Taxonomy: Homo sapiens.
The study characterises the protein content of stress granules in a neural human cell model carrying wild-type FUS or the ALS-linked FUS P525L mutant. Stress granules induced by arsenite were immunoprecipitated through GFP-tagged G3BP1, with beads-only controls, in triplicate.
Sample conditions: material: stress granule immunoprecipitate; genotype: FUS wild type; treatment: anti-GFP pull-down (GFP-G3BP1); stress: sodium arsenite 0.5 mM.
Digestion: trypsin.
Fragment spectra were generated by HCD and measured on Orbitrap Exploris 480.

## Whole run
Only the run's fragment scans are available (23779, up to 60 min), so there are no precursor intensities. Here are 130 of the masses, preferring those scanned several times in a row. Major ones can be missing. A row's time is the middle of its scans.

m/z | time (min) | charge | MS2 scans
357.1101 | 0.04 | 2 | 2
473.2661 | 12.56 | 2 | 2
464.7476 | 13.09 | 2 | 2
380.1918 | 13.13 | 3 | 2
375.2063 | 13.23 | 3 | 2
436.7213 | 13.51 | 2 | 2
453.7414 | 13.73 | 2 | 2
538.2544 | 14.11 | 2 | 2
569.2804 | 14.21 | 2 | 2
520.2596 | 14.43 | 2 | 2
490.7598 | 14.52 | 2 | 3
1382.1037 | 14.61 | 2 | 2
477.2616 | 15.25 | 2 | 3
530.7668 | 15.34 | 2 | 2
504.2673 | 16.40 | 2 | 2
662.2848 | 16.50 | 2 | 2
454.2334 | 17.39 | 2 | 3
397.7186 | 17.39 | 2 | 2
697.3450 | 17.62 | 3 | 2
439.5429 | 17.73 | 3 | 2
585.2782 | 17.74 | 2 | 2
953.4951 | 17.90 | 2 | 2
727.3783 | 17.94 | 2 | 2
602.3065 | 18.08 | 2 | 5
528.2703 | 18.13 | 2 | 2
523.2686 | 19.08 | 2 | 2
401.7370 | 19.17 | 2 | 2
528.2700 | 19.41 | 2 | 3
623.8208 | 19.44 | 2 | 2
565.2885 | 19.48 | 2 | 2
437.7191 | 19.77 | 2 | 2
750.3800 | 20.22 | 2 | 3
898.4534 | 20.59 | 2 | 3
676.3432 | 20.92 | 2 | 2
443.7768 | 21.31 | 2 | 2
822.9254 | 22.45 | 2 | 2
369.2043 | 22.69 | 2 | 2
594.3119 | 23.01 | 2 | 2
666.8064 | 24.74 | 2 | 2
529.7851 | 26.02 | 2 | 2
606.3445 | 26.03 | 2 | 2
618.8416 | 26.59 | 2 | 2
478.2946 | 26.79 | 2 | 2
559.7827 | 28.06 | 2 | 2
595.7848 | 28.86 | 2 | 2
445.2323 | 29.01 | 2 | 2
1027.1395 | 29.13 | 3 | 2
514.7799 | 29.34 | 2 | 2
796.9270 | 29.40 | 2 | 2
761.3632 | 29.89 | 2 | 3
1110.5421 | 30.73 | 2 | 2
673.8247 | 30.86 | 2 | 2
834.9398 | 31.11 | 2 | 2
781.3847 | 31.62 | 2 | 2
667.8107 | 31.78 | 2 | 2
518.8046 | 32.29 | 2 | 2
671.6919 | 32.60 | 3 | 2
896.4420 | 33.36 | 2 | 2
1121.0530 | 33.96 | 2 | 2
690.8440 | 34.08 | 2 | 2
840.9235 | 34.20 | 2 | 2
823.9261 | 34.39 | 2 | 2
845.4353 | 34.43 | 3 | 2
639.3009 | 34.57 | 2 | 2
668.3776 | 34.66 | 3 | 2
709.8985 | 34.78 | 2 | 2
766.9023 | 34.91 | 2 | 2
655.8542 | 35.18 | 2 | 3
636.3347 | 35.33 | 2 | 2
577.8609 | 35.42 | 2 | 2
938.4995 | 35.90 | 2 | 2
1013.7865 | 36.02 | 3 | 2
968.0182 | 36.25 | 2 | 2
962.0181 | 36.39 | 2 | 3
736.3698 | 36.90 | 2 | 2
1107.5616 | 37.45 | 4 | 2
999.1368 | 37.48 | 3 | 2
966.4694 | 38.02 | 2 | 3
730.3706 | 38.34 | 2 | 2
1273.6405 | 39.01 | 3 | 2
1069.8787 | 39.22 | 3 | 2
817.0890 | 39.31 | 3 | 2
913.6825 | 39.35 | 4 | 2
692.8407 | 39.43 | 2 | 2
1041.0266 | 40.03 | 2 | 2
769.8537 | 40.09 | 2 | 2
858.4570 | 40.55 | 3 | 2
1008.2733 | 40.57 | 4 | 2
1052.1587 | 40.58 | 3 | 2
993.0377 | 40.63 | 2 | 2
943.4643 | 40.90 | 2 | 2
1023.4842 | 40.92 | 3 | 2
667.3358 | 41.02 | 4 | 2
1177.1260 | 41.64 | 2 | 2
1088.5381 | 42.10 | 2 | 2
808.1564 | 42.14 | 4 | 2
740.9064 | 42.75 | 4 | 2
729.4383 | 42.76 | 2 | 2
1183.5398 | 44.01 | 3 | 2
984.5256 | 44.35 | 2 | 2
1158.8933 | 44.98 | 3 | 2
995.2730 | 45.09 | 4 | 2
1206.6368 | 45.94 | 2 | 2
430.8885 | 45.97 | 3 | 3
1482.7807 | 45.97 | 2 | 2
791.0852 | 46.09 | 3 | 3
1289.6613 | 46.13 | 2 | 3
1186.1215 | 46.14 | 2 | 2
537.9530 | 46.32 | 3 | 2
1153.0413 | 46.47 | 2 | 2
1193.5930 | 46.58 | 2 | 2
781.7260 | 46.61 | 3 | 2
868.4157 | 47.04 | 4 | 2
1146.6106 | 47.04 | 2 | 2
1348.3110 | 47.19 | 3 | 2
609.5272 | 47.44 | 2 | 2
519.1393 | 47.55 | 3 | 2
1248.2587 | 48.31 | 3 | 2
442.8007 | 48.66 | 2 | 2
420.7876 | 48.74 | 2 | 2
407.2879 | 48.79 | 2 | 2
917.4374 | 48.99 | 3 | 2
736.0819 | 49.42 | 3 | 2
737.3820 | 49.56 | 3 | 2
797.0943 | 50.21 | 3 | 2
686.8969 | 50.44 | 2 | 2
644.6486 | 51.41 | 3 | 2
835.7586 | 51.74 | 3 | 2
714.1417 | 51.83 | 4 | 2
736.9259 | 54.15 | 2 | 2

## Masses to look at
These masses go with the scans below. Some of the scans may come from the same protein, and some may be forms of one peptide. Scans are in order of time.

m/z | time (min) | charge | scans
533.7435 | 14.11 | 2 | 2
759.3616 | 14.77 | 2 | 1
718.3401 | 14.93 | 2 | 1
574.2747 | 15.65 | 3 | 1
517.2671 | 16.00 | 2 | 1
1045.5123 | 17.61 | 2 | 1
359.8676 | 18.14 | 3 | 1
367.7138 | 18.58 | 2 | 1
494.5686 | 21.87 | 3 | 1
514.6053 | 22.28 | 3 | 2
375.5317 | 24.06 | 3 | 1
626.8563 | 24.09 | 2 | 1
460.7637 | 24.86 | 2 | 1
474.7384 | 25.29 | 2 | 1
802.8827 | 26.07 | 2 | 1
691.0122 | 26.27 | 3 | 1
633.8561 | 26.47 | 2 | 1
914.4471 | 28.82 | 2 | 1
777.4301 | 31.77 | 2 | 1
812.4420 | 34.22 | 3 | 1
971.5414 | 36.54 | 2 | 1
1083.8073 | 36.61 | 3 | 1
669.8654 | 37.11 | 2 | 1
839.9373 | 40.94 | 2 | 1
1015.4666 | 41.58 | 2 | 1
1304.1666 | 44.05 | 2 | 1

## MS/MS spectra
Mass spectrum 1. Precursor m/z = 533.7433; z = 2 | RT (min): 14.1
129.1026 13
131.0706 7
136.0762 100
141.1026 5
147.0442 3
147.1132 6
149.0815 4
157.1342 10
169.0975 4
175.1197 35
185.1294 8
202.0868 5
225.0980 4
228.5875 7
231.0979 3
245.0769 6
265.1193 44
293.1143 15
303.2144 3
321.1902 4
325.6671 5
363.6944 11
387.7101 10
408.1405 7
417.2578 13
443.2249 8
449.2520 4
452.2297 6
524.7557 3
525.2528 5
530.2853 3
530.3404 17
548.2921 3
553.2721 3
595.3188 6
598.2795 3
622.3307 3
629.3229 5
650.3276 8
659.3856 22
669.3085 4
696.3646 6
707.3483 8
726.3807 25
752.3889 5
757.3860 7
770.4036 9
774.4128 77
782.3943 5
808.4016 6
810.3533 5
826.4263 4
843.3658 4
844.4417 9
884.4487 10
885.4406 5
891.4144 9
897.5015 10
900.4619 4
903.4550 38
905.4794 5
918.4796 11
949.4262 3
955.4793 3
Shortlist: {"EETGPSYQR": 0.99}
From: Synaptopodin-2 (SYNPO2, Q9UMS6)
Ion assignments:
Y immonium 136.0762
y1 175.1197
a2 231.0979
y5^2+ 325.6671
y4 553.2721
y5 650.3276
y6 707.3483
y7 808.4016

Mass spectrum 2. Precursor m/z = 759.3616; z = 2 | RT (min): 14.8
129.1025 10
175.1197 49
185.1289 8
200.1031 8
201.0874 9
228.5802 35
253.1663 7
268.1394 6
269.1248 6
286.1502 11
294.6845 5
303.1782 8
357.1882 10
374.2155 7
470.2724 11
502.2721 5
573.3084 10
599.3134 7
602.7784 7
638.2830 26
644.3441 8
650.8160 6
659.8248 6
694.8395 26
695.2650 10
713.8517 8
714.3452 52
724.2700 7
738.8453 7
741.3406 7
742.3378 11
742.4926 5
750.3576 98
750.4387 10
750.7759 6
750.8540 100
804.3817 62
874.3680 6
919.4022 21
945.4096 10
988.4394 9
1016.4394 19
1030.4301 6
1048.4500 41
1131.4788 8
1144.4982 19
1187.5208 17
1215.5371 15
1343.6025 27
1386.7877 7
Shortlist: {"EALREDC(cam)AAQAQR": 0.99}
From: Leucine zipper putative tumor suppressor 2 (LZTS2, Q9BRK4)
Ion assignments:
y1 175.1197
int AL 185.1289
int AQ 200.1031
b2 201.0874
y2-17 286.1502
y2 303.1782
y3-17 357.1882
y3 374.2155
b4 470.2724
y4 502.2721
y5 573.3084
b5 599.3134
y10^2+ 602.7784
y6 644.3441
y11-17^2+ 650.8160
y12^2+ 694.8395
b6 714.3452
precursor-18^2+ 750.3576
precursor-17^2+ 750.8540
y7 804.3817
b7 874.3680
y8 919.4022
b8 945.4096
b9 1016.4394
y9-18 1030.4301
y9 1048.4500
b10 1144.4982
y10-17 1187.5208
b11 1215.5371
b12 1343.6025

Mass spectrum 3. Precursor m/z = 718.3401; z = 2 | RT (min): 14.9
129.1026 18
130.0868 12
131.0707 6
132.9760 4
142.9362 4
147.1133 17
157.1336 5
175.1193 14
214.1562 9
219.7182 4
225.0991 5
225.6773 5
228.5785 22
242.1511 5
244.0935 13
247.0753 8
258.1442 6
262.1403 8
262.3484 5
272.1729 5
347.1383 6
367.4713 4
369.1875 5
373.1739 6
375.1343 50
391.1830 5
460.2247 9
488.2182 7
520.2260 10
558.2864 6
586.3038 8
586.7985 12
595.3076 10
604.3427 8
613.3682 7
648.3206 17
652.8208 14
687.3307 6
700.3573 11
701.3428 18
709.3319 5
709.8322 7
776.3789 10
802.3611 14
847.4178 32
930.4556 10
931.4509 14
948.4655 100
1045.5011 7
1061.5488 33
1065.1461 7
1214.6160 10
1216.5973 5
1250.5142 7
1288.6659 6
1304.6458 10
Shortlist: {"MDQITAQKEEDK": 0.99}
From: Synaptopodin-2 (SYNPO2, Q9UMS6)
Ion assignments:
y1-18 129.1026
y1-17 130.0868
y1 147.1133
int QI-28 214.1562
int QI 242.1511
int DQ 244.0935
b2 247.0753
int KE 258.1442
y2 262.1403
a3 347.1383
y3-18 373.1739
b3 375.1343
y3 391.1830
a4 460.2247
b4 488.2182
y4 520.2260
y10-18^2+ 586.3038
y10-17^2+ 586.7985
y10^2+ 595.3076
y5 648.3206
y11^2+ 652.8208
precursor-18^2+ 709.3319
precursor-17^2+ 709.8322
y6 776.3789
y7 847.4178
y8-18 930.4556
y8 948.4655
b9 1045.5011
y9 1061.5488
y11 1304.6458

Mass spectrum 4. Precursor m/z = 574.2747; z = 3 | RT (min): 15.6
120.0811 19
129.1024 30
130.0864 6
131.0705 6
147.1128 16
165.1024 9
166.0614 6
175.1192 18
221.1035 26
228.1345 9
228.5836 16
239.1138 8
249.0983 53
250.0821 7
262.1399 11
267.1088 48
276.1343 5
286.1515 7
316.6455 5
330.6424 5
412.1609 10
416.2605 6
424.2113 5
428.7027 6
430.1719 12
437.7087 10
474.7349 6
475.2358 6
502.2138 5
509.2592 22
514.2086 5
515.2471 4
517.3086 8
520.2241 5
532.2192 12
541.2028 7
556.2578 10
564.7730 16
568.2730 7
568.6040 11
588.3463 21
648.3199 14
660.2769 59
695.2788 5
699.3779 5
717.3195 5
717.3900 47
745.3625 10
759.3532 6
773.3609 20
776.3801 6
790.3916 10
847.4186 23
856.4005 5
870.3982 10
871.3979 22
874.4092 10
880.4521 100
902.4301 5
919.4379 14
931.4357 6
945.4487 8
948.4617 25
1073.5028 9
Relative to scan 3, the neutral mass is about 285.14 Da heavier. The peaks in common include scan 3's y1, y2, y4, y5, y6, y7 and y8. Moved by the same mass: that scan's b2 to 532.2192 (b4 here), b3 to 660.2769 (b5 here), b4 to 773.3609 (b6 here).
Shortlist: {"ERMDQITAQKEEDK": 0.99}
From: Synaptopodin-2 (SYNPO2, Q9UMS6)
Ion assignments:
y1-18 129.1024
y1-17 130.0864
y1 147.1128
y2 262.1399
b2 286.1515
b5^2+ 330.6424
y7^2+ 424.2113
b7-18^2+ 428.7027
b7^2+ 437.7087
y8^2+ 474.7349
y8^2+ isotope 475.2358
y4-18 502.2138
b4-18 514.2086
int QKEE 515.2471
y4 520.2241
b4 532.2192
precursor-18^3+ 568.2730
precursor-17^3+ 568.6040
y5 648.3199
b5 660.2769
a6 745.3625
y6-17 759.3532
b6 773.3609
y6 776.3801
y7 847.4186
b7-18 856.4005
b7 874.4092
y8-17 931.4357
b8 945.4487
y8 948.4617
b9 1073.5028

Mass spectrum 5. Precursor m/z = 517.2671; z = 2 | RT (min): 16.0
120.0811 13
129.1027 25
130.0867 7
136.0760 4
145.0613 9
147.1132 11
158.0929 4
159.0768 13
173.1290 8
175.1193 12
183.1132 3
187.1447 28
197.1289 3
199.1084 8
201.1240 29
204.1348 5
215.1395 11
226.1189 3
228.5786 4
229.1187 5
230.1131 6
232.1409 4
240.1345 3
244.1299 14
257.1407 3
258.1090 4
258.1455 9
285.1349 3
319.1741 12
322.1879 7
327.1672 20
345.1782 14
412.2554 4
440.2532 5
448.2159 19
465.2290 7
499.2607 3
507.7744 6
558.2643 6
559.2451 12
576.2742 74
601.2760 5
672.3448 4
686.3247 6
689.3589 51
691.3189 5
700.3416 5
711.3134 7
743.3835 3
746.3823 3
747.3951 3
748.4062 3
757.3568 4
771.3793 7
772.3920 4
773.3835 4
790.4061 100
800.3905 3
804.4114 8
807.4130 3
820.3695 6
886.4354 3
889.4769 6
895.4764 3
Shortlist: {"SGVTIQESGR": 0.99}
From: a variant or close relative of Synaptopodin-2 (SYNPO2, Q9UMS6)
Ion assignments:
b2 145.0613
y1-17 158.0929
int VT-28 173.1290
y1 175.1193
int VT-18 183.1132
int TI-28 187.1447
int TI-18 197.1289
int VT 201.1240
int TI 215.1395
b3-18 226.1189
int QE-28 230.1131
y2 232.1409
int GVT-18 240.1345
b3 244.1299
int QE 258.1090
int GVT 258.1455
y3 319.1741
b4-18 327.1672
b4 345.1782
b5-18 440.2532
y4 448.2159
y5-18 558.2643
y5-17 559.2451
y5 576.2742
y6 689.3589
y7-18 772.3920
y7-17 773.3835
y7 790.4061
y8 889.4769

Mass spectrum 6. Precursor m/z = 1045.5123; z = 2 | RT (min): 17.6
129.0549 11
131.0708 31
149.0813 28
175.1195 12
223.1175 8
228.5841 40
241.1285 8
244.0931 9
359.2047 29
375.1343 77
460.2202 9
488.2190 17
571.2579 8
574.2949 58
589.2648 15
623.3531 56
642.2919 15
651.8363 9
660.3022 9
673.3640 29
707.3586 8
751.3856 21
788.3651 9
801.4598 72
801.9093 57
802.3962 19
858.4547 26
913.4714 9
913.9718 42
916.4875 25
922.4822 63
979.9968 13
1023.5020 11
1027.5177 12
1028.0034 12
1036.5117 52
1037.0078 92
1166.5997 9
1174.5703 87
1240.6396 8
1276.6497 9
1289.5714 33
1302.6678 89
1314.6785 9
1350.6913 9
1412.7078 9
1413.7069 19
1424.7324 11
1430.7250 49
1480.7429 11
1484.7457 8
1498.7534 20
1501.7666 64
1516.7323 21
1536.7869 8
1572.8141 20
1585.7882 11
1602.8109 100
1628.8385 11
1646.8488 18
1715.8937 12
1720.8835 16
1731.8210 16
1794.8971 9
Relative to scan 3, this peptide measures about 654.34 Da heavier. The peaks in common include scan 3's b3 and b4. Moved by the same mass: scan 3's y1 to 801.4598 (y8 here), y2 to 916.4875 (y9 here), y4 to 1174.5703 (y11 here), y5 to 1302.6678 (y12 here), y6 to 1430.7250 (y13 here).
Shortlist: {"MDQITAQKEEDKVGGTPSR": 0.99}
From: Synaptopodin-2 (SYNPO2, Q9UMS6)
Ion assignments:
y1 175.1195
int DQ 244.0931
y3 359.2047
b3 375.1343
a4 460.2202
b4 488.2190
b5-18 571.2579
y6 574.2949
b5 589.2648
b6-18 642.2919
y12^2+ 651.8363
b6 660.3022
y7 673.3640
y13-17^2+ 707.3586
y14^2+ 751.3856
b7 788.3651
y8 801.4598
y15^2+ 801.9093
y16^2+ 858.4547
y17-18^2+ 913.4714
y17-17^2+ 913.9718
y9 916.4875
y17^2+ 922.4822
y18^2+ 979.9968
y10-18 1027.5177
precursor-18^2+ 1036.5117
precursor-17^2+ 1037.0078
y11 1174.5703
b11 1289.5714
y12 1302.6678
y13-18 1412.7078
y13-17 1413.7069
y13 1430.7250
y14-17 1484.7457
y14 1501.7666
b13 1516.7323
y15-17 1585.7882
y15 1602.8109
y16 1715.8937
b16 1731.8210

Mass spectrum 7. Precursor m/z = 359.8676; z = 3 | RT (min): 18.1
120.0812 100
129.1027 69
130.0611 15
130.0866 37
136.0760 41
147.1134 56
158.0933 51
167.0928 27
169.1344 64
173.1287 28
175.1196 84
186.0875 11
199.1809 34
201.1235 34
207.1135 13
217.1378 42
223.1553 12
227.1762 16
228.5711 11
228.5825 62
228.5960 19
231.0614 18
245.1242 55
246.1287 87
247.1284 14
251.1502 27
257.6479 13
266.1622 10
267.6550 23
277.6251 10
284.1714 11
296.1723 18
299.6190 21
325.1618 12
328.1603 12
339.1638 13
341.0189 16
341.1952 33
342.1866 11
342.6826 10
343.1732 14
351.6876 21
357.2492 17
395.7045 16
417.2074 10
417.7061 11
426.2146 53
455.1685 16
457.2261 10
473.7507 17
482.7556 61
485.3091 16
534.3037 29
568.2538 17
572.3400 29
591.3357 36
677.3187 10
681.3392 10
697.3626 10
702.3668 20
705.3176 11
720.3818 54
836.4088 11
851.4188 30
Shortlist: {"ILMEH(cam)IHK": 0.60, "ILMEHIH(cam)K": 0.15}
The doubt is over which residue is modified.
From: Large ribosomal subunit protein eL19 (RPL19, P84098), if the peptide is right
Ion assignments for the first candidate:
y1-18 129.1027
y1-17 130.0866
y1 147.1134
a2 199.1809
b2 227.1762
y2-18 266.1622
y2 284.1714
y4^2+ 296.1723
y5-18^2+ 351.6876
y6-18^2+ 417.2074
y6-17^2+ 417.7061
y6^2+ 426.2146
int MEH(cam) 455.1685
y7-18^2+ 473.7507
y7^2+ 482.7556
int LMEH(cam) 568.2538
y4 591.3357
b5 681.3392
y5-18 702.3668
y5 720.3818
y6 851.4188

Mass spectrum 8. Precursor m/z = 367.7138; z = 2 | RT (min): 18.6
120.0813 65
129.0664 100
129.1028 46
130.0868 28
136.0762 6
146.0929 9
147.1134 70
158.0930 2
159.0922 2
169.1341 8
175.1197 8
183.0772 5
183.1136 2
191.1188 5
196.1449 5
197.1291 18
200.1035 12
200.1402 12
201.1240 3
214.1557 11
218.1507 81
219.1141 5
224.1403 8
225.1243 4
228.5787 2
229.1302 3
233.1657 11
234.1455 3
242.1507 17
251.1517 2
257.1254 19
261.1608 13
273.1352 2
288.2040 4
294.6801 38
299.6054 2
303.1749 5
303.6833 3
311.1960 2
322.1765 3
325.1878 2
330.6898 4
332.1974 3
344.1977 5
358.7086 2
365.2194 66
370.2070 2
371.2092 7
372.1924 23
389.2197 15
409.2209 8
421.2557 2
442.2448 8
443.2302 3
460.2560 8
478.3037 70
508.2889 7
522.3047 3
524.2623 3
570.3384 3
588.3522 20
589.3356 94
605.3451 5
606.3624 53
Shortlist: {"GAQLFAK": 0.98}
From: Synaptopodin-2 (SYNPO2, Q9UMS6)
Ion assignments:
F immonium 120.0813
b2 129.0664
y1-18 129.1028
y1-17 130.0868
y1 147.1134
int FA-28 191.1188
int AQ 200.1035
y2-18 200.1402
y2-17 201.1240
int QL-28 214.1557
y2 218.1507
int FA 219.1141
a3 229.1302
int LF-28 233.1657
int QL 242.1507
b3 257.1254
int LF 261.1608
y5^2+ 303.6833
y6-17^2+ 330.6898
int LFA 332.1974
precursor-18^2+ 358.7086
y3 365.2194
b4 370.2070
int QLF 389.2197
int AQLF 460.2560
y4 478.3037
y5-17 589.3356
y5 606.3624

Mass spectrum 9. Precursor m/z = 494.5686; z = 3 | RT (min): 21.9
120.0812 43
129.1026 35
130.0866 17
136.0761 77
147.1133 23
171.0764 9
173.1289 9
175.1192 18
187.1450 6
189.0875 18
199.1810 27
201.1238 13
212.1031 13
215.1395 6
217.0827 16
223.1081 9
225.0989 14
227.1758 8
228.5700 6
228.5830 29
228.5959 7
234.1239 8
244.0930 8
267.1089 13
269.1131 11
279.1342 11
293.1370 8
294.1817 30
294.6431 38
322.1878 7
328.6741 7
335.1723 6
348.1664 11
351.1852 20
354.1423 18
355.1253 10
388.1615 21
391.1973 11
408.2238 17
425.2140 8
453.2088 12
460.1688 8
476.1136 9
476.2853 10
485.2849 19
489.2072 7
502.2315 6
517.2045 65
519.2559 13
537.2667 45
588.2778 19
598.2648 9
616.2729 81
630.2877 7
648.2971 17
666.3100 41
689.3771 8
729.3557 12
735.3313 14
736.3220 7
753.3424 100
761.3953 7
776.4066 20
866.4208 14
Shortlist: {"YSHEVLSEENFK": 0.99}
From: Zinc finger CCCH-type antiviral protein 1 (ZC3HAV1, Q7Z2W4)
Ion assignments:
F immonium 120.0812
y1-18 129.1026
y1-17 130.0866
Y immonium 136.0761
y1 147.1133
int LS-28 173.1289
int SE-28 189.0875
int LS 201.1238
int SE 217.0827
a2 223.1081
int SH 225.0989
int EN 244.0930
int HE 267.1089
y2 294.1817
int SHE 354.1423
b3 388.1615
y3-17 391.1973
y3 408.2238
int SHEV 453.2088
int SEEN 460.1688
a4 489.2072
b4 517.2045
y4-18 519.2559
y4 537.2667
a5 588.2778
b5-18 598.2648
b5 616.2729
y5-18 648.2971
y5 666.3100
b6 729.3557
y6-18 735.3313
y6-17 736.3220
y6 753.3424
y7 866.4208

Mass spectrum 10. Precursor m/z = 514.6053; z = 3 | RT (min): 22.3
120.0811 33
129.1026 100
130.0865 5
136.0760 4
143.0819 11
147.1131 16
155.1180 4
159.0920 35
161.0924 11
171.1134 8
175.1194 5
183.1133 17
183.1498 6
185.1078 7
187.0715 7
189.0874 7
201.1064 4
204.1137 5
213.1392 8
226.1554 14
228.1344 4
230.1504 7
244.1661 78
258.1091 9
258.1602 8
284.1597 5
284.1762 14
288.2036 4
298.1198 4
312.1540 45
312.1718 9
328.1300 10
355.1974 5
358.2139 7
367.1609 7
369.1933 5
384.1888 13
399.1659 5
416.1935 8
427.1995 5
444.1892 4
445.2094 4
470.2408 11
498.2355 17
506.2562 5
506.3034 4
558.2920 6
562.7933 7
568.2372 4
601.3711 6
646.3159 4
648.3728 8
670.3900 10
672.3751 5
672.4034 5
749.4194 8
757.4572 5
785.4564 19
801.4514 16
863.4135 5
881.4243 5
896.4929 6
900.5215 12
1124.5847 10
Shortlist: {"STTKPMFTFKEPK": 0.99}
From: Synaptopodin-2 (SYNPO2, Q9UMS6)
Ion assignments:
F immonium 120.0811
y1-18 129.1026
y1-17 130.0865
y1 147.1131
a2 161.0924
b2 189.0874
b4-17^2+ 201.1064
y2-18 226.1554
y2 244.1661
y3-18 355.1974
y9^2+ 562.7933
y5 648.3728
y6 749.4194
y7 896.4929
y9 1124.5847
Likely co-fragmented peptide: KVEAPFIPK [z=2] - y5 601.3711, b6 672.3751, b7 785.4564, y7 801.4514, y8 900.5215

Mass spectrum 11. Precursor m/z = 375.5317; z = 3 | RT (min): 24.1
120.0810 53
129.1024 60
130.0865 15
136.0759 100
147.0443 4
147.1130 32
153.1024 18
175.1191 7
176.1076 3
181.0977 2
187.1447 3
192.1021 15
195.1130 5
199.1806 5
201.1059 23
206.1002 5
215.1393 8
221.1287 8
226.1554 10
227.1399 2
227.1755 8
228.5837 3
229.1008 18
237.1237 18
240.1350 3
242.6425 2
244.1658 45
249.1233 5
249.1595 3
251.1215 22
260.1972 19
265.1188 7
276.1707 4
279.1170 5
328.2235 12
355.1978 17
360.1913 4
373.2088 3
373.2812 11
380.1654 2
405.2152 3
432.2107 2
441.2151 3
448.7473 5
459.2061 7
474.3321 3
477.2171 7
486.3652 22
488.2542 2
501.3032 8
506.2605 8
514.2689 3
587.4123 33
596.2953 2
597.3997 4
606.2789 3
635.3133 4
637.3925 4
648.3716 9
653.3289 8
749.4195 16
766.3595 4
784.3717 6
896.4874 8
Compared with scan 10, this peptide measures about 417.22 Da lighter. The peaks in common include that scan's y1, y2, y5, y6 and y7.
Shortlist: {"PMFTFKEPK": 0.99}
From: Synaptopodin-2 (SYNPO2, Q9UMS6)
Ion assignments:
F immonium 120.0810
y1-18 129.1024
y1-17 130.0865
y1 147.1130
a2 201.1059
y2-18 226.1554
y2-17 227.1399
b2 229.1008
y4-17^2+ 242.6425
y2 244.1658
y3-18 355.1978
y3 373.2088
int MFT 380.1654
int FKE 405.2152
b7-18^2+ 432.2107
b7^2+ 441.2151
y7^2+ 448.7473
b4-18 459.2061
b4 477.2171
y4 501.3032
int TFKE 506.2605
y8^2+ 514.2689
b5-18 606.2789
y5 648.3716
y6 749.4195
y7 896.4874

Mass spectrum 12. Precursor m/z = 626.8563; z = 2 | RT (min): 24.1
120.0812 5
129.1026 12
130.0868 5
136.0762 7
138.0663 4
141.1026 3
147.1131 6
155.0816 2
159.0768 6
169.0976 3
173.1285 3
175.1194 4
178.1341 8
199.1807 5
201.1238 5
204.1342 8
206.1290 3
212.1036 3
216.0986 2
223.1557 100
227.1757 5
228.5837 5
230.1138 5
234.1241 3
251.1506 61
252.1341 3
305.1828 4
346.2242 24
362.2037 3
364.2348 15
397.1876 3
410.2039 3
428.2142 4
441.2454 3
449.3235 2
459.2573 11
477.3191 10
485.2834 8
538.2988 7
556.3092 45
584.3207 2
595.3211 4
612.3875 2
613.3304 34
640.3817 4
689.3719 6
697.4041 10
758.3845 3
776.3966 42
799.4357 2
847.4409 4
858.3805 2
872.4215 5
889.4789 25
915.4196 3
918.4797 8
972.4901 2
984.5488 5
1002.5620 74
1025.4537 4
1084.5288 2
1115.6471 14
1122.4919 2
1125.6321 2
Shortlist: {"HILLYGPPGTGK": 0.70, "HLLLYGPPGTGK": 0.30}
These differ only by I and L, which have the same mass.
From: ATPase family AAA domain-containing protein 3B (ATAD3B, Q5T9A4) (or a close relative)
Ion assignments for the first candidate:
y1-18 129.1026
y1-17 130.0868
Y immonium 136.0762
y1 147.1131
int GP 155.0816
int GT 159.0768
int IL-28 199.1807
y2 204.1342
int GTG 216.0986
a2 223.1557
int IL 227.1757
b2 251.1506
int GPP 252.1341
y3 305.1828
b3-18 346.2242
y4 362.2037
b3 364.2348
int PPGTG 410.2039
y5-18 441.2454
a4 449.3235
y5 459.2573
b4 477.3191
y6-18 538.2988
y6 556.3092
y7-18 595.3211
a5 612.3875
y7 613.3304
b5 640.3817
b6 697.4041
y8-18 758.3845
y8 776.3966
y9 889.4789
y10-18 984.5488
y10 1002.5620
y11 1115.6471

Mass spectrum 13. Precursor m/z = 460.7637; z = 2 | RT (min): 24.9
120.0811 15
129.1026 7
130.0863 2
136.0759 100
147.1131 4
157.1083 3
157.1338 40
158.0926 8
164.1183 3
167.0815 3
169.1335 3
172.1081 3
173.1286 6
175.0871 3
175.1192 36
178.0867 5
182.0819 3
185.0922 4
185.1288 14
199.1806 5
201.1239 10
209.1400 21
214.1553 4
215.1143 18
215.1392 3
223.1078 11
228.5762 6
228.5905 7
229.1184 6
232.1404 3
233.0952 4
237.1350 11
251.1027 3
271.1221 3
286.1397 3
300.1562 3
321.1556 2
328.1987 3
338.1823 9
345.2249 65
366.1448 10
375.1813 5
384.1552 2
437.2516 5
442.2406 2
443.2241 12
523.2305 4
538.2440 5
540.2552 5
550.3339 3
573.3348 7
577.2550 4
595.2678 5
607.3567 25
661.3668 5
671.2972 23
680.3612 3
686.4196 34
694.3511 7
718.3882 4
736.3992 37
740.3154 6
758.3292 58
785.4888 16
Shortlist: {"ALEGLVYR": 0.99}
From: Telomere length regulation protein TEL2 homolog (TELO2, Q9Y4R8)
Ion assignments:
Y immonium 136.0759
y1-18 157.1083
a2 157.1338
y1-17 158.0926
y1 175.1192
b2 185.1288
int LEG 300.1562
y2-17 321.1556
y2 338.1823
y3 437.2516
y4 550.3339
y5 607.3567
y6-18 718.3882
y6 736.3992

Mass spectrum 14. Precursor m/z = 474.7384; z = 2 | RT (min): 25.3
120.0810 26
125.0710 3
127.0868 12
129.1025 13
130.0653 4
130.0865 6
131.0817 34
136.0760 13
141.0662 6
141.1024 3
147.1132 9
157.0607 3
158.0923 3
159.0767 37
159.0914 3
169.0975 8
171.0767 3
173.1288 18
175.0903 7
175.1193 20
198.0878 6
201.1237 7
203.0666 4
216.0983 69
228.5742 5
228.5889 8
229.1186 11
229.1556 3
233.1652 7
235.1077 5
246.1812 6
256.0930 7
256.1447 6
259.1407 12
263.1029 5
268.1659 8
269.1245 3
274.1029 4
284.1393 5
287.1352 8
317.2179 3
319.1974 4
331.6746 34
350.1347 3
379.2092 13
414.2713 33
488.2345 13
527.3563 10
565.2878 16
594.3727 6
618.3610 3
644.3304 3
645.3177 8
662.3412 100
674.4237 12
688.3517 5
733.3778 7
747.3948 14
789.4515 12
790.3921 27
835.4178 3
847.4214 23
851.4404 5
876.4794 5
Shortlist: {"TGGAPWGFR": 0.99}
From: Synaptopodin-2 (SYNPO2, Q9UMS6)
Ion assignments:
F immonium 120.0810
a2 131.0817
b2-18 141.0662
int AP-28 141.1024
y1-17 158.0923
b2 159.0767
W immonium 159.0914
int AP 169.0975
y1 175.1193
b3-18 198.0878
b3 216.0983
int PW-28 256.1447
a4 259.1407
b4-18 269.1245
int PW 284.1393
b4 287.1352
y5^2+ 331.6746
y3 379.2092
y4 565.2878
y5-17 645.3177
y5 662.3412
y6 733.3778
y8 847.4214

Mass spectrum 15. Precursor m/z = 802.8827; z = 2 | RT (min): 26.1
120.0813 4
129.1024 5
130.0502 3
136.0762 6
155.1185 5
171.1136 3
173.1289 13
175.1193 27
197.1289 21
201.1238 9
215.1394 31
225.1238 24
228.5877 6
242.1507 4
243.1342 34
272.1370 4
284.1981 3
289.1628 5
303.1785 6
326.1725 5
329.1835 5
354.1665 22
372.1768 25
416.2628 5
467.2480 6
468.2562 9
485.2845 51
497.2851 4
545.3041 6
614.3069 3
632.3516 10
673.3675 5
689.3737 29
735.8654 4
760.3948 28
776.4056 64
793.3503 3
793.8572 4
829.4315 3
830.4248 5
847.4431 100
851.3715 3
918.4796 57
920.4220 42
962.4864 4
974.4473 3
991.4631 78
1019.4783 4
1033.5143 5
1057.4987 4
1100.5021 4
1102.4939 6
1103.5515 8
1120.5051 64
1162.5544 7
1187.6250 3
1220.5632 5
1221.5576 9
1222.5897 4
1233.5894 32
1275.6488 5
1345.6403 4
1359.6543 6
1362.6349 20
Shortlist: {"ELELEAC(cam)SQELQR": 0.99}
From: Leucine zipper putative tumor suppressor 2 (LZTS2, Q9BRK4)
Ion assignments:
y1 175.1193
a2 215.1394
b2-18 225.1238
int LQ 242.1507
b2 243.1342
y2 303.1785
b3-18 354.1665
b3 372.1768
y3 416.2628
b4-18 467.2480
y4 545.3041
b5 614.3069
y5 673.3675
y6 760.3948
y7 920.4220
y8 991.4631
y9-18 1102.4939
y9 1120.5051
y10 1233.5894
y11 1362.6349

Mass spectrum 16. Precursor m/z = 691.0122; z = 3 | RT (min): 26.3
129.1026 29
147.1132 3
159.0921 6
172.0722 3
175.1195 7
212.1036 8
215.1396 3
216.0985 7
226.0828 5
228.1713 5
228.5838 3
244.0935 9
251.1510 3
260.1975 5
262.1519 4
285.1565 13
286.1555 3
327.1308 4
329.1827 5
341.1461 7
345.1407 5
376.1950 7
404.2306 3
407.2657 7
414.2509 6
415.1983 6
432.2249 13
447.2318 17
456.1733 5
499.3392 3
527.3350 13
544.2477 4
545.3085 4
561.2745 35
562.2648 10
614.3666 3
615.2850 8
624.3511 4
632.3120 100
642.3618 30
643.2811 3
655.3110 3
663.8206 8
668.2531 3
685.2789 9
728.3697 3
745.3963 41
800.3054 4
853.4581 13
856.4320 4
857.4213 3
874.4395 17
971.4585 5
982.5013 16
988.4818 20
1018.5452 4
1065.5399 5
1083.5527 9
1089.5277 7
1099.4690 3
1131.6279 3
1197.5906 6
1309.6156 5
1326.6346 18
Shortlist: {"KVWLDPNETNEIANANSR": 0.99}
From: Large ribosomal subunit protein eL19 (RPL19, P84098)
Ion assignments:
W immonium 159.0921
y1 175.1195
int PN 212.1036
int TN 216.0985
int NE-18 226.0828
b2 228.1713
int NE 244.0935
y2 262.1519
int VW 286.1555
int DPN 327.1308
int PNE 341.1461
int NET 345.1407
y3 376.1950
b3 414.2509
int WLD 415.1983
y4 447.2318
int DPNE 456.1733
a4 499.3392
b4 527.3350
y5-17 544.2477
y5 561.2745
a5 614.3666
y6-17 615.2850
b5-18 624.3511
y6 632.3120
b5 642.3618
b11-17^2+ 655.3110
b11^2+ 663.8206
int PNETNE 685.2789
y7-17 728.3697
y7 745.3963
b7 853.4581
y8-18 856.4320
y8 874.4395
y9-17 971.4585
b8 982.5013
y9 988.4818
b9-18 1065.5399
b9 1083.5527
y10 1089.5277
b10 1197.5906
b11-17 1309.6156
b11 1326.6346

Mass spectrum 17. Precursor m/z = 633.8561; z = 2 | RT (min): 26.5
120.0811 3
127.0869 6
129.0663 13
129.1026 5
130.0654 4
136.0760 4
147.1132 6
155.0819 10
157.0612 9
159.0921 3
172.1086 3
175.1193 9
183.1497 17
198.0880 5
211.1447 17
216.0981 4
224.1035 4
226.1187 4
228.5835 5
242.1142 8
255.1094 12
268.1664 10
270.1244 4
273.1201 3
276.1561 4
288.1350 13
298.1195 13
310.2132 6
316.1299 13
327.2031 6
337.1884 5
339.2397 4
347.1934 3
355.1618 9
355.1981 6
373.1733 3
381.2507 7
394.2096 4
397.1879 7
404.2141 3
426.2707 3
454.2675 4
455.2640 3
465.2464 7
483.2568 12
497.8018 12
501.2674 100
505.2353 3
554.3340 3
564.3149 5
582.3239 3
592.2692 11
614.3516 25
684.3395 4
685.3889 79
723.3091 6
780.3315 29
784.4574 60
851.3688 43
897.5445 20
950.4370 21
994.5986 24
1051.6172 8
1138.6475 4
Shortlist: {"GASGPLVALPGAEK": 0.99}
From: Synaptopodin-2 (SYNPO2, Q9UMS6)
Ion assignments:
int GP-28 127.0869
b2 129.0663
y1-18 129.1026
y1 147.1132
int GP 155.0819
int PL-28 183.1497
b3-18 198.0880
int PL 211.1447
b3 216.0981
int SGP-18 224.1035
int PGA 226.1187
int SGP 242.1142
b4-18 255.1094
int GPL 268.1664
b4 273.1201
y2 276.1561
int PLV 310.2132
y3 347.1934
int PGAE 355.1618
int SGPL 355.1981
int PLVA 381.2507
y4 404.2141
a6 455.2640
b6-18 465.2464
b6 483.2568
y10^2+ 497.8018
y5 501.2674
a7 554.3340
b7-18 564.3149
b7 582.3239
y6 614.3516
y7 685.3889
y8 784.4574
y9 897.5445
y10 994.5986
y11 1051.6172
y12 1138.6475

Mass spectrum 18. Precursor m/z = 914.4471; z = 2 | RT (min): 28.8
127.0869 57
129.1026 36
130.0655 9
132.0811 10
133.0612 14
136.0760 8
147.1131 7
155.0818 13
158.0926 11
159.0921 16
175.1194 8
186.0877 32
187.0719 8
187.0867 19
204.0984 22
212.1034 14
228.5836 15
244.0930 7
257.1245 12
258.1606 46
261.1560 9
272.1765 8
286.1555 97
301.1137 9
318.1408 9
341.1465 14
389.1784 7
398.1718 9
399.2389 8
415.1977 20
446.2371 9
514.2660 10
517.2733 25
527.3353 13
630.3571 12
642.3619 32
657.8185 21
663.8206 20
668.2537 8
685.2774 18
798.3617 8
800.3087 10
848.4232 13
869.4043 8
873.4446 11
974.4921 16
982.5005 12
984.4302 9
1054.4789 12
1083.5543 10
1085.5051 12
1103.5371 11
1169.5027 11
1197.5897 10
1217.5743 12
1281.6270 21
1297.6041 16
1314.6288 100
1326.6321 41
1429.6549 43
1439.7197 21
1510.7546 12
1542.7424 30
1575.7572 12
Shortlist: unassigned

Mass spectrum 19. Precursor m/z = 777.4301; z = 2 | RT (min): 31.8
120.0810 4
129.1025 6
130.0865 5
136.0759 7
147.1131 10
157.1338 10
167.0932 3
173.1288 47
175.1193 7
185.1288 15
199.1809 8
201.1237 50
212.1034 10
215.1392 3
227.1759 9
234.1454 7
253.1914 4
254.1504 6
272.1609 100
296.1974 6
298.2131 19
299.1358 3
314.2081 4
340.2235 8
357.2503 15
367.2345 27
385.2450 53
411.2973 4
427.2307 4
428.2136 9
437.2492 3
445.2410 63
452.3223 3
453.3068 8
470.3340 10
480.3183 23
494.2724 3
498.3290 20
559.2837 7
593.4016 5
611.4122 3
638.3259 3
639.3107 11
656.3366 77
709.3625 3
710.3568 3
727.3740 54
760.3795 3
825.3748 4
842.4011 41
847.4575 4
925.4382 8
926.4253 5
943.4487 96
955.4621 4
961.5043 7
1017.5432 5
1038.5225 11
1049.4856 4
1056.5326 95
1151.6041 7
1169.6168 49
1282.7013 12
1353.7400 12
Shortlist: {"SIALLLTDAPNPNSK": 0.99}
From: Synaptopodin-2 (SYNPO2, Q9UMS6)
Ion assignments:
y1-18 129.1025
y1-17 130.0865
y1 147.1131
int IA-28 157.1338
a2 173.1288
int IA 185.1288
int LL-28 199.1809
b2 201.1237
int PN 212.1034
int LT 215.1392
int LL 227.1759
y2 234.1454
b3-18 254.1504
b3 272.1609
int IAL 298.2131
int PNS 299.1358
a4 357.2503
b4-18 367.2345
b4 385.2450
int IALL 411.2973
y4-18 427.2307
y4-17 428.2136
y4 445.2410
a5 470.3340
b5-18 480.3183
b5 498.3290
y5 559.2837
b6-18 593.4016
b6 611.4122
y6-18 638.3259
y6-17 639.3107
y6 656.3366
y7-18 709.3625
y7 727.3740
y8-17 825.3748
y8 842.4011
y9-18 925.4382
y9-17 926.4253
y9 943.4487
y10-18 1038.5225
y10 1056.5326
y11-18 1151.6041
y11 1169.6168
y12 1282.7013
y13 1353.7400

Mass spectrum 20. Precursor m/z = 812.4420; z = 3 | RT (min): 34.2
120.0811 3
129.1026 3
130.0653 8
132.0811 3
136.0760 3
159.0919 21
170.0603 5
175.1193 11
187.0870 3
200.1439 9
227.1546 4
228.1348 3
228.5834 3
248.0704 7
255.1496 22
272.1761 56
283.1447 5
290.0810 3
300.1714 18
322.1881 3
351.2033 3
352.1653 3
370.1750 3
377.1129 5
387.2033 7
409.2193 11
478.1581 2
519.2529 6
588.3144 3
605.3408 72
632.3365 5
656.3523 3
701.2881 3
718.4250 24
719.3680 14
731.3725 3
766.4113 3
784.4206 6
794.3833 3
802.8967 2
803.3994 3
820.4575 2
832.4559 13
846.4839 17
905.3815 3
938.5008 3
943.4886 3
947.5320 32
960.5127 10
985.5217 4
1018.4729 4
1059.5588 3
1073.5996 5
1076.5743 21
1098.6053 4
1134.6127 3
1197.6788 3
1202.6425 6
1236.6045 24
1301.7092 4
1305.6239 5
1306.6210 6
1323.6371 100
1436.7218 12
Shortlist: {"EKVEAVQPGPVVELQLSLSQER": 0.90}
From: Synaptopodin-2 (SYNPO2, Q9UMS6)
Ion assignments:
y1 175.1193
y4 519.2529
y5 632.3365
y6 719.3680
b7-18 766.4113
b7 784.4206
y7 832.4559
b9 938.5008
y8-17 943.4886
y8 960.5127
y9 1073.5996
b11 1134.6127
y10 1202.6425
y11 1301.7092
Likely co-fragmented peptide: WLSC(cam)ETQLPVSFR [z=2] - b2 300.1714, y2 322.1881, b3 387.2033, y3 409.2193, y5 605.3408, y6 718.4250, y7 846.4839, b7 905.3815, y8 947.5320, b8 1018.4729, y9 1076.5743, y10 1236.6045, y11 1323.6371, y12 1436.7218

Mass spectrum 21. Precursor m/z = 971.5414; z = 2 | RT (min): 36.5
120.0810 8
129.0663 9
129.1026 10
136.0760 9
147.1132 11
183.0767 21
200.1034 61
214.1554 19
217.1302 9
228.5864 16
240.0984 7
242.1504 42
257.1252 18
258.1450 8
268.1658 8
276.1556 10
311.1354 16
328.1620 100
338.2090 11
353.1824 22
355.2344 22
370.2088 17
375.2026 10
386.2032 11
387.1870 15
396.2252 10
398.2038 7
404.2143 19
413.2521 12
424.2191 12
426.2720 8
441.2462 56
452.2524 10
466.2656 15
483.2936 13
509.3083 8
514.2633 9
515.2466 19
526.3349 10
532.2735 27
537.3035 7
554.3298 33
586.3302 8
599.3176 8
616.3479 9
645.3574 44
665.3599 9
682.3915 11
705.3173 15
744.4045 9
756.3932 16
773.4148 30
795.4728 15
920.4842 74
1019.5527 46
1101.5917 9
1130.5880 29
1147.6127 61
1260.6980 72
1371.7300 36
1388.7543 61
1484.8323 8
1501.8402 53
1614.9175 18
Shortlist: {"AQQLLQLQVFQLQQEK": 0.99}
From: Leucine zipper putative tumor suppressor 2 (LZTS2, Q9BRK4)
Ion assignments:
F immonium 120.0810
y1-18 129.1026
y1 147.1132
b2-17 183.0767
b2 200.1034
int QL-28 214.1554
int QL 242.1504
int QQ 257.1252
y2-18 258.1450
y2 276.1556
b3-17 311.1354
b3 328.1620
int QLL 355.2344
int QQL 370.2088
int QVF 375.2026
y3-18 386.2032
y3-17 387.1870
y3 404.2143
a4 413.2521
b4-17 424.2191
b4 441.2462
int QQLL 483.2936
y4-18 514.2633
y4-17 515.2466
a5 526.3349
y4 532.2735
b5-17 537.3035
b5 554.3298
y5 645.3574
b6-17 665.3599
b6 682.3915
y6-17 756.3932
y6 773.4148
b7 795.4728
y7 920.4842
y8 1019.5527
y9-17 1130.5880
y9 1147.6127
y10 1260.6980
y11-17 1371.7300
y11 1388.7543
y12 1501.8402
y13 1614.9175

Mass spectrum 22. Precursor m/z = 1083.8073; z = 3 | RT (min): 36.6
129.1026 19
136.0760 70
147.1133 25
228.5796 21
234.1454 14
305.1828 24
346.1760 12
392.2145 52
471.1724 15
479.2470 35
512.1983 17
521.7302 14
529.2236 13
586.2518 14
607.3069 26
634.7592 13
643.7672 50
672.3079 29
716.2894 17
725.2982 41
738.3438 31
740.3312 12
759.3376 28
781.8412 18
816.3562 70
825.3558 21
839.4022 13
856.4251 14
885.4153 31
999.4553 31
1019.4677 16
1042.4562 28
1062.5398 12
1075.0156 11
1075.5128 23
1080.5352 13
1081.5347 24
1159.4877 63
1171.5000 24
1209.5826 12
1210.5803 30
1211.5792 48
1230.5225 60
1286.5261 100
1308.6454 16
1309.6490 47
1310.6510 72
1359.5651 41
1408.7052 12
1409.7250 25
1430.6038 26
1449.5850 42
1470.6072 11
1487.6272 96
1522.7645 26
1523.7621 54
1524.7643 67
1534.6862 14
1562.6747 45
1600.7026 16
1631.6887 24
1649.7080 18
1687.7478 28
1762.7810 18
Shortlist: {"RGTGAGGDSGPEEDYLSLGAEAC(cam)NFMQSSSAK": 0.99}
From: Synaptopodin-2 (SYNPO2, Q9UMS6)
Ion assignments:
y1-18 129.1026
Y immonium 136.0760
y1 147.1133
y3 305.1828
y4 392.2145
int PEED 471.1724
y5 479.2470
b12^2+ 521.7302
b13^2+ 586.2518
y6 607.3069
b14-18^2+ 634.7592
b14^2+ 643.7672
b8 672.3079
b15-18^2+ 716.2894
b15^2+ 725.2982
y7 738.3438
b9 759.3376
b16^2+ 781.8412
b10 816.3562
b17^2+ 825.3558
y8 885.4153
y9 999.4553
b12 1042.4562
y10 1159.4877
b13 1171.5000
y11 1230.5225
b14 1286.5261
y12 1359.5651
y13 1430.6038
b15 1449.5850
y14-17 1470.6072
y14 1487.6272
a16 1534.6862
b16 1562.6747
y15 1600.7026
b17-18 1631.6887
b17 1649.7080
y16 1687.7478
b18 1762.7810

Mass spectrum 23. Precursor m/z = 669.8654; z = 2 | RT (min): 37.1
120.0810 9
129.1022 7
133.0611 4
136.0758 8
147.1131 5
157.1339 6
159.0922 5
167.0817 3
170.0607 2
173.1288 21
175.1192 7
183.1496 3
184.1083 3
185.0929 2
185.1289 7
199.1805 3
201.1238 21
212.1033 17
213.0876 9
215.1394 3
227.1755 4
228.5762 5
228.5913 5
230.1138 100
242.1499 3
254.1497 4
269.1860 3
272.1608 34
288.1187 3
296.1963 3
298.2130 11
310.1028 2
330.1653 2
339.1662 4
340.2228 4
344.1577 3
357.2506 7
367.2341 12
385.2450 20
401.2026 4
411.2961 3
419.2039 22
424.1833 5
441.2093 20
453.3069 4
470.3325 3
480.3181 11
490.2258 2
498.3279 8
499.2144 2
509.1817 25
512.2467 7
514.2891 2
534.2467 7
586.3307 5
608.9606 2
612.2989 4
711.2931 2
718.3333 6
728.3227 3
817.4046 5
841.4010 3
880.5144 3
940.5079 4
Compared with scan 19, this peptide measures about 215.13 Da lighter. Recurring here: scan 19's b2, b3, b4 and b5. Shifted by that mass: that scan's y4 to 230.1138 (y2 here), y5 to 344.1577 (y3 here), y6 to 441.2093 (y4 here), y7 to 512.2467 (y5 here), y9 to 728.3227 (y7 here).
Shortlist: {"SIALLLTDAPNPN": 0.99}
From: Synaptopodin-2 (SYNPO2, Q9UMS6)
Ion assignments:
y1 133.0611
int IA-28 157.1339
a2 173.1288
int IA 185.1289
int LL-28 199.1805
b2 201.1238
y2-18 212.1033
y2-17 213.0876
int LT 215.1394
int LL 227.1755
y2 230.1138
b3-18 254.1497
b3 272.1608
int TDA 288.1187
int IAL 298.2130
int LTD 330.1653
y3 344.1577
a4 357.2506
b4-18 367.2341
b4 385.2450
int LTDA 401.2026
int IALL 411.2961
y4-17 424.1833
y4 441.2093
a5 470.3325
b5-18 480.3181
b5 498.3279
y5 512.2467
y7-17 711.2931
y7 728.3227
y8 841.4010
b9-18 880.5144

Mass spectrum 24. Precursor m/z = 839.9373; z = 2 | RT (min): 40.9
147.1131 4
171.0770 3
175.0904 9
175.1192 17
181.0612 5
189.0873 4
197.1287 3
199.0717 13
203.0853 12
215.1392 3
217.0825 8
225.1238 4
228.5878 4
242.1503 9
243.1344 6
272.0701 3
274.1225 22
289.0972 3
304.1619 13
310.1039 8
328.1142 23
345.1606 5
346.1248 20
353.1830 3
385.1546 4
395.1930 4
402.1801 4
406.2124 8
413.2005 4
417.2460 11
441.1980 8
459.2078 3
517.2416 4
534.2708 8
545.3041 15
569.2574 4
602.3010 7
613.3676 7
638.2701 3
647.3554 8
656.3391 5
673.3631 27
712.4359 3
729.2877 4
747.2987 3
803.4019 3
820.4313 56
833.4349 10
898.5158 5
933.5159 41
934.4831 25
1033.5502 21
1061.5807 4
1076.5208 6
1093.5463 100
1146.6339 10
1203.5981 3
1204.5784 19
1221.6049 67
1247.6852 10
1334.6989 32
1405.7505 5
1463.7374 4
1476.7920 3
Shortlist: {"MAAASTLVTWLQC(cam)VK": 0.99}
From: Dynein axonemal assembly factor 5 (DNAAF5, Q86Y56)
Ion assignments:
y1 147.1131
a2 175.0904
b2 203.0853
b3 274.1225
b4 345.1606
int LQC(cam) 402.1801
y3 406.2124
y4-17 517.2416
y4 534.2708
y5 647.3554
y6 833.4349
y7 934.4831
y8 1033.5502
y9 1146.6339
y10 1247.6852
y12 1405.7505
y13 1476.7920
Likely co-fragmented peptide: ESELQC(cam)LFQQIER [z=2] - y1 175.1192, b2 217.0825, y2 304.1619, b3 346.1248, y3 417.2460, b4 459.2078, y4 545.3041, y5 673.3631, b6 747.2987, y6 820.4313, y7 933.5159, y8 1093.5463, y9 1221.6049, y10 1334.6989, y11 1463.7374

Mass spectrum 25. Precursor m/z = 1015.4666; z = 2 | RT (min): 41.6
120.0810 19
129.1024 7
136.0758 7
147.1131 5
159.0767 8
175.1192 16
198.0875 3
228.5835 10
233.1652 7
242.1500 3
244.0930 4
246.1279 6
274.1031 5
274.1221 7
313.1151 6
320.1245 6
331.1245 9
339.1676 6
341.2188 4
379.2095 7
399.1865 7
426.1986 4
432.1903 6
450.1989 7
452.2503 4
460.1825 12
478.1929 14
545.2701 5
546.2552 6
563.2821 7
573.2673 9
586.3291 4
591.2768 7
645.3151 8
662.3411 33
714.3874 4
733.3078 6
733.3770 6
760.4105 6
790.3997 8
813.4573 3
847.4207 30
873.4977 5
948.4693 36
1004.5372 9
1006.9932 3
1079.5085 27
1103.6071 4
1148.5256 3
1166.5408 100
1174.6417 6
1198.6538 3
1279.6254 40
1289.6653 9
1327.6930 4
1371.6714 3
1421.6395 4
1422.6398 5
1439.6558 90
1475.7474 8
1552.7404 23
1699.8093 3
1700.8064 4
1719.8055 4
Relative to scan 14, this peptide measures about 1081.46 Da heavier. The peaks in common include that scan's y1, y3, y5, y6 and y8.
Shortlist: {"GTGDFIC(cam)ISMTGGAPWGFR": 0.99}
From: Synaptopodin-2 (SYNPO2, Q9UMS6)
Ion assignments:
F immonium 120.0810
b2 159.0767
y1 175.1192
b3-18 198.0875
int IC(cam)-28 246.1279
int TGD 274.1031
int IC(cam) 274.1221
b4-18 313.1151
int GDF 320.1245
b4 331.1245
y3 379.2095
a5 450.1989
b5-18 460.1825
b5 478.1929
a6 563.2821
b6-18 573.2673
b6 591.2768
y5-17 645.3151
y5 662.3411
y6 733.3770
y7 790.3997
y8 847.4207
y9 948.4693
y10 1079.5085
y11-18 1148.5256
y11 1166.5408
y12 1279.6254
y13-18 1421.6395
y13-17 1422.6398
y13 1439.6558
y14 1552.7404
y15 1699.8093
y15 isotope 1700.8064

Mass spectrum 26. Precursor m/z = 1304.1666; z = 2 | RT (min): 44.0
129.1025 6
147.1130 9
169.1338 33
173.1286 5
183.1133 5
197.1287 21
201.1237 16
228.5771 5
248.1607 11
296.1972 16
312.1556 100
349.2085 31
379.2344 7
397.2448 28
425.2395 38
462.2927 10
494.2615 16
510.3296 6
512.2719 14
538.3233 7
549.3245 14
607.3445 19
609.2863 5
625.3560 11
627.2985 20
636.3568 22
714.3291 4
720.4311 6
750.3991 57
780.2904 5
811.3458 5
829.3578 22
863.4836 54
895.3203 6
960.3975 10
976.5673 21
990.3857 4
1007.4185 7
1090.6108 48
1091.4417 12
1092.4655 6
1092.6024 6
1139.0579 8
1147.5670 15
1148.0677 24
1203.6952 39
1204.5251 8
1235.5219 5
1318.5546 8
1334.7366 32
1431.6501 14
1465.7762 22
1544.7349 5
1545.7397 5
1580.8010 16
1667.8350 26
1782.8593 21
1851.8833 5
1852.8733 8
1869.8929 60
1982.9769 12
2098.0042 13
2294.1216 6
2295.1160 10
Shortlist: {"ISIPVDISDSDMMLNIINSSITTK": 0.99}
From: T-complex protein 1 subunit gamma (CCT3, P49368)
Ion assignments:
y1-18 129.1025
y1 147.1130
int PV-28 169.1338
a2 173.1286
b2-18 183.1133
int PV 197.1287
b2 201.1237
y2 248.1607
b3-18 296.1972
int PVD 312.1556
y3 349.2085
int SIPV 397.2448
int IPVD 425.2395
y4 462.2927
b5 510.3296
int PVDIS 512.2719
y5 549.3245
b6-18 607.3445
b6 625.3560
int PVDISD 627.2985
y6 636.3568
b7-18 720.4311
y7 750.3991
y8 863.4836
y9 976.5673
y10 1090.6108
y21-17^2+ 1139.0579
y21^2+ 1147.5670
y21^2+ isotope 1148.0677
y11 1203.6952
y12 1334.7366
y13 1465.7762
y14 1580.8010
y15 1667.8350
y16 1782.8593
y17-18 1851.8833
y17-17 1852.8733
y17 1869.8929
y18 1982.9769
y19 2098.0042
y21 2294.1216
y21 isotope 2295.1160

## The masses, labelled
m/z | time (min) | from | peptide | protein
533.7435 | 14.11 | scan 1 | EETGPSYQR | SYNPO2
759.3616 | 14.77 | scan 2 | EALREDC(cam)AAQAQR | LZTS2
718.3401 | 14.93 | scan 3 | MDQITAQKEEDK | SYNPO2
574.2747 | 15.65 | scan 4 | ERMDQITAQKEEDK | SYNPO2
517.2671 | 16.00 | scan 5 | SGVTIQESGR | a variant or close relative of SYNPO2
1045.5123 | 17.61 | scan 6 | MDQITAQKEEDKVGGTPSR | SYNPO2
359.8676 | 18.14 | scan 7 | ILMEH(cam)IHK (uncertain) | RPL19, if the peptide is right
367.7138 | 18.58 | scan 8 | GAQLFAK | SYNPO2
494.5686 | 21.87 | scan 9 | YSHEVLSEENFK | ZC3HAV1
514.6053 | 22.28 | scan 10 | STTKPMFTFKEPK | SYNPO2
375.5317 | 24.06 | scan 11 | PMFTFKEPK | SYNPO2
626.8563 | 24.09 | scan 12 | HILLYGPPGTGK (I or L uncertain) | ATAD3B (or a close relative)
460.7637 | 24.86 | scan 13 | ALEGLVYR | TELO2
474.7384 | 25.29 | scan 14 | TGGAPWGFR | SYNPO2
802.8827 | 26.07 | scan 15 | ELELEAC(cam)SQELQR | LZTS2
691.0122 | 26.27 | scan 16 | KVWLDPNETNEIANANSR | RPL19
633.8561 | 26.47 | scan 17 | GASGPLVALPGAEK | SYNPO2
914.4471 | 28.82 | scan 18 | unassigned | -
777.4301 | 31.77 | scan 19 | SIALLLTDAPNPNSK | SYNPO2
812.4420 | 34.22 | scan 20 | EKVEAVQPGPVVELQLSLSQER | SYNPO2
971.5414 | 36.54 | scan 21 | AQQLLQLQVFQLQQEK | LZTS2
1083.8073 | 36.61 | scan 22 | RGTGAGGDSGPEEDYLSLGAEAC(cam)NFMQSSSAK | SYNPO2
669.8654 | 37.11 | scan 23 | SIALLLTDAPNPN | SYNPO2
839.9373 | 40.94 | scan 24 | MAAASTLVTWLQC(cam)VK | DNAAF5
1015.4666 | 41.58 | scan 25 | GTGDFIC(cam)ISMTGGAPWGFR | SYNPO2
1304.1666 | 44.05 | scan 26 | ISIPVDISDSDMMLNIINSSITTK | CCT3

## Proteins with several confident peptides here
- Scans 1, 3, 4, 5, 6, 8, 10, 11, 14, 17, 19, 20, 22, 23 and 25: 15 peptides of Synaptopodin-2 (SYNPO2, Q9UMS6) or of its close relatives.
- Scans 2, 15 and 21: 3 peptides of Leucine zipper putative tumor suppressor 2 (LZTS2, Q9BRK4). These scans cover residues 370-382, 386-401 and 503-515 of its 669 residues.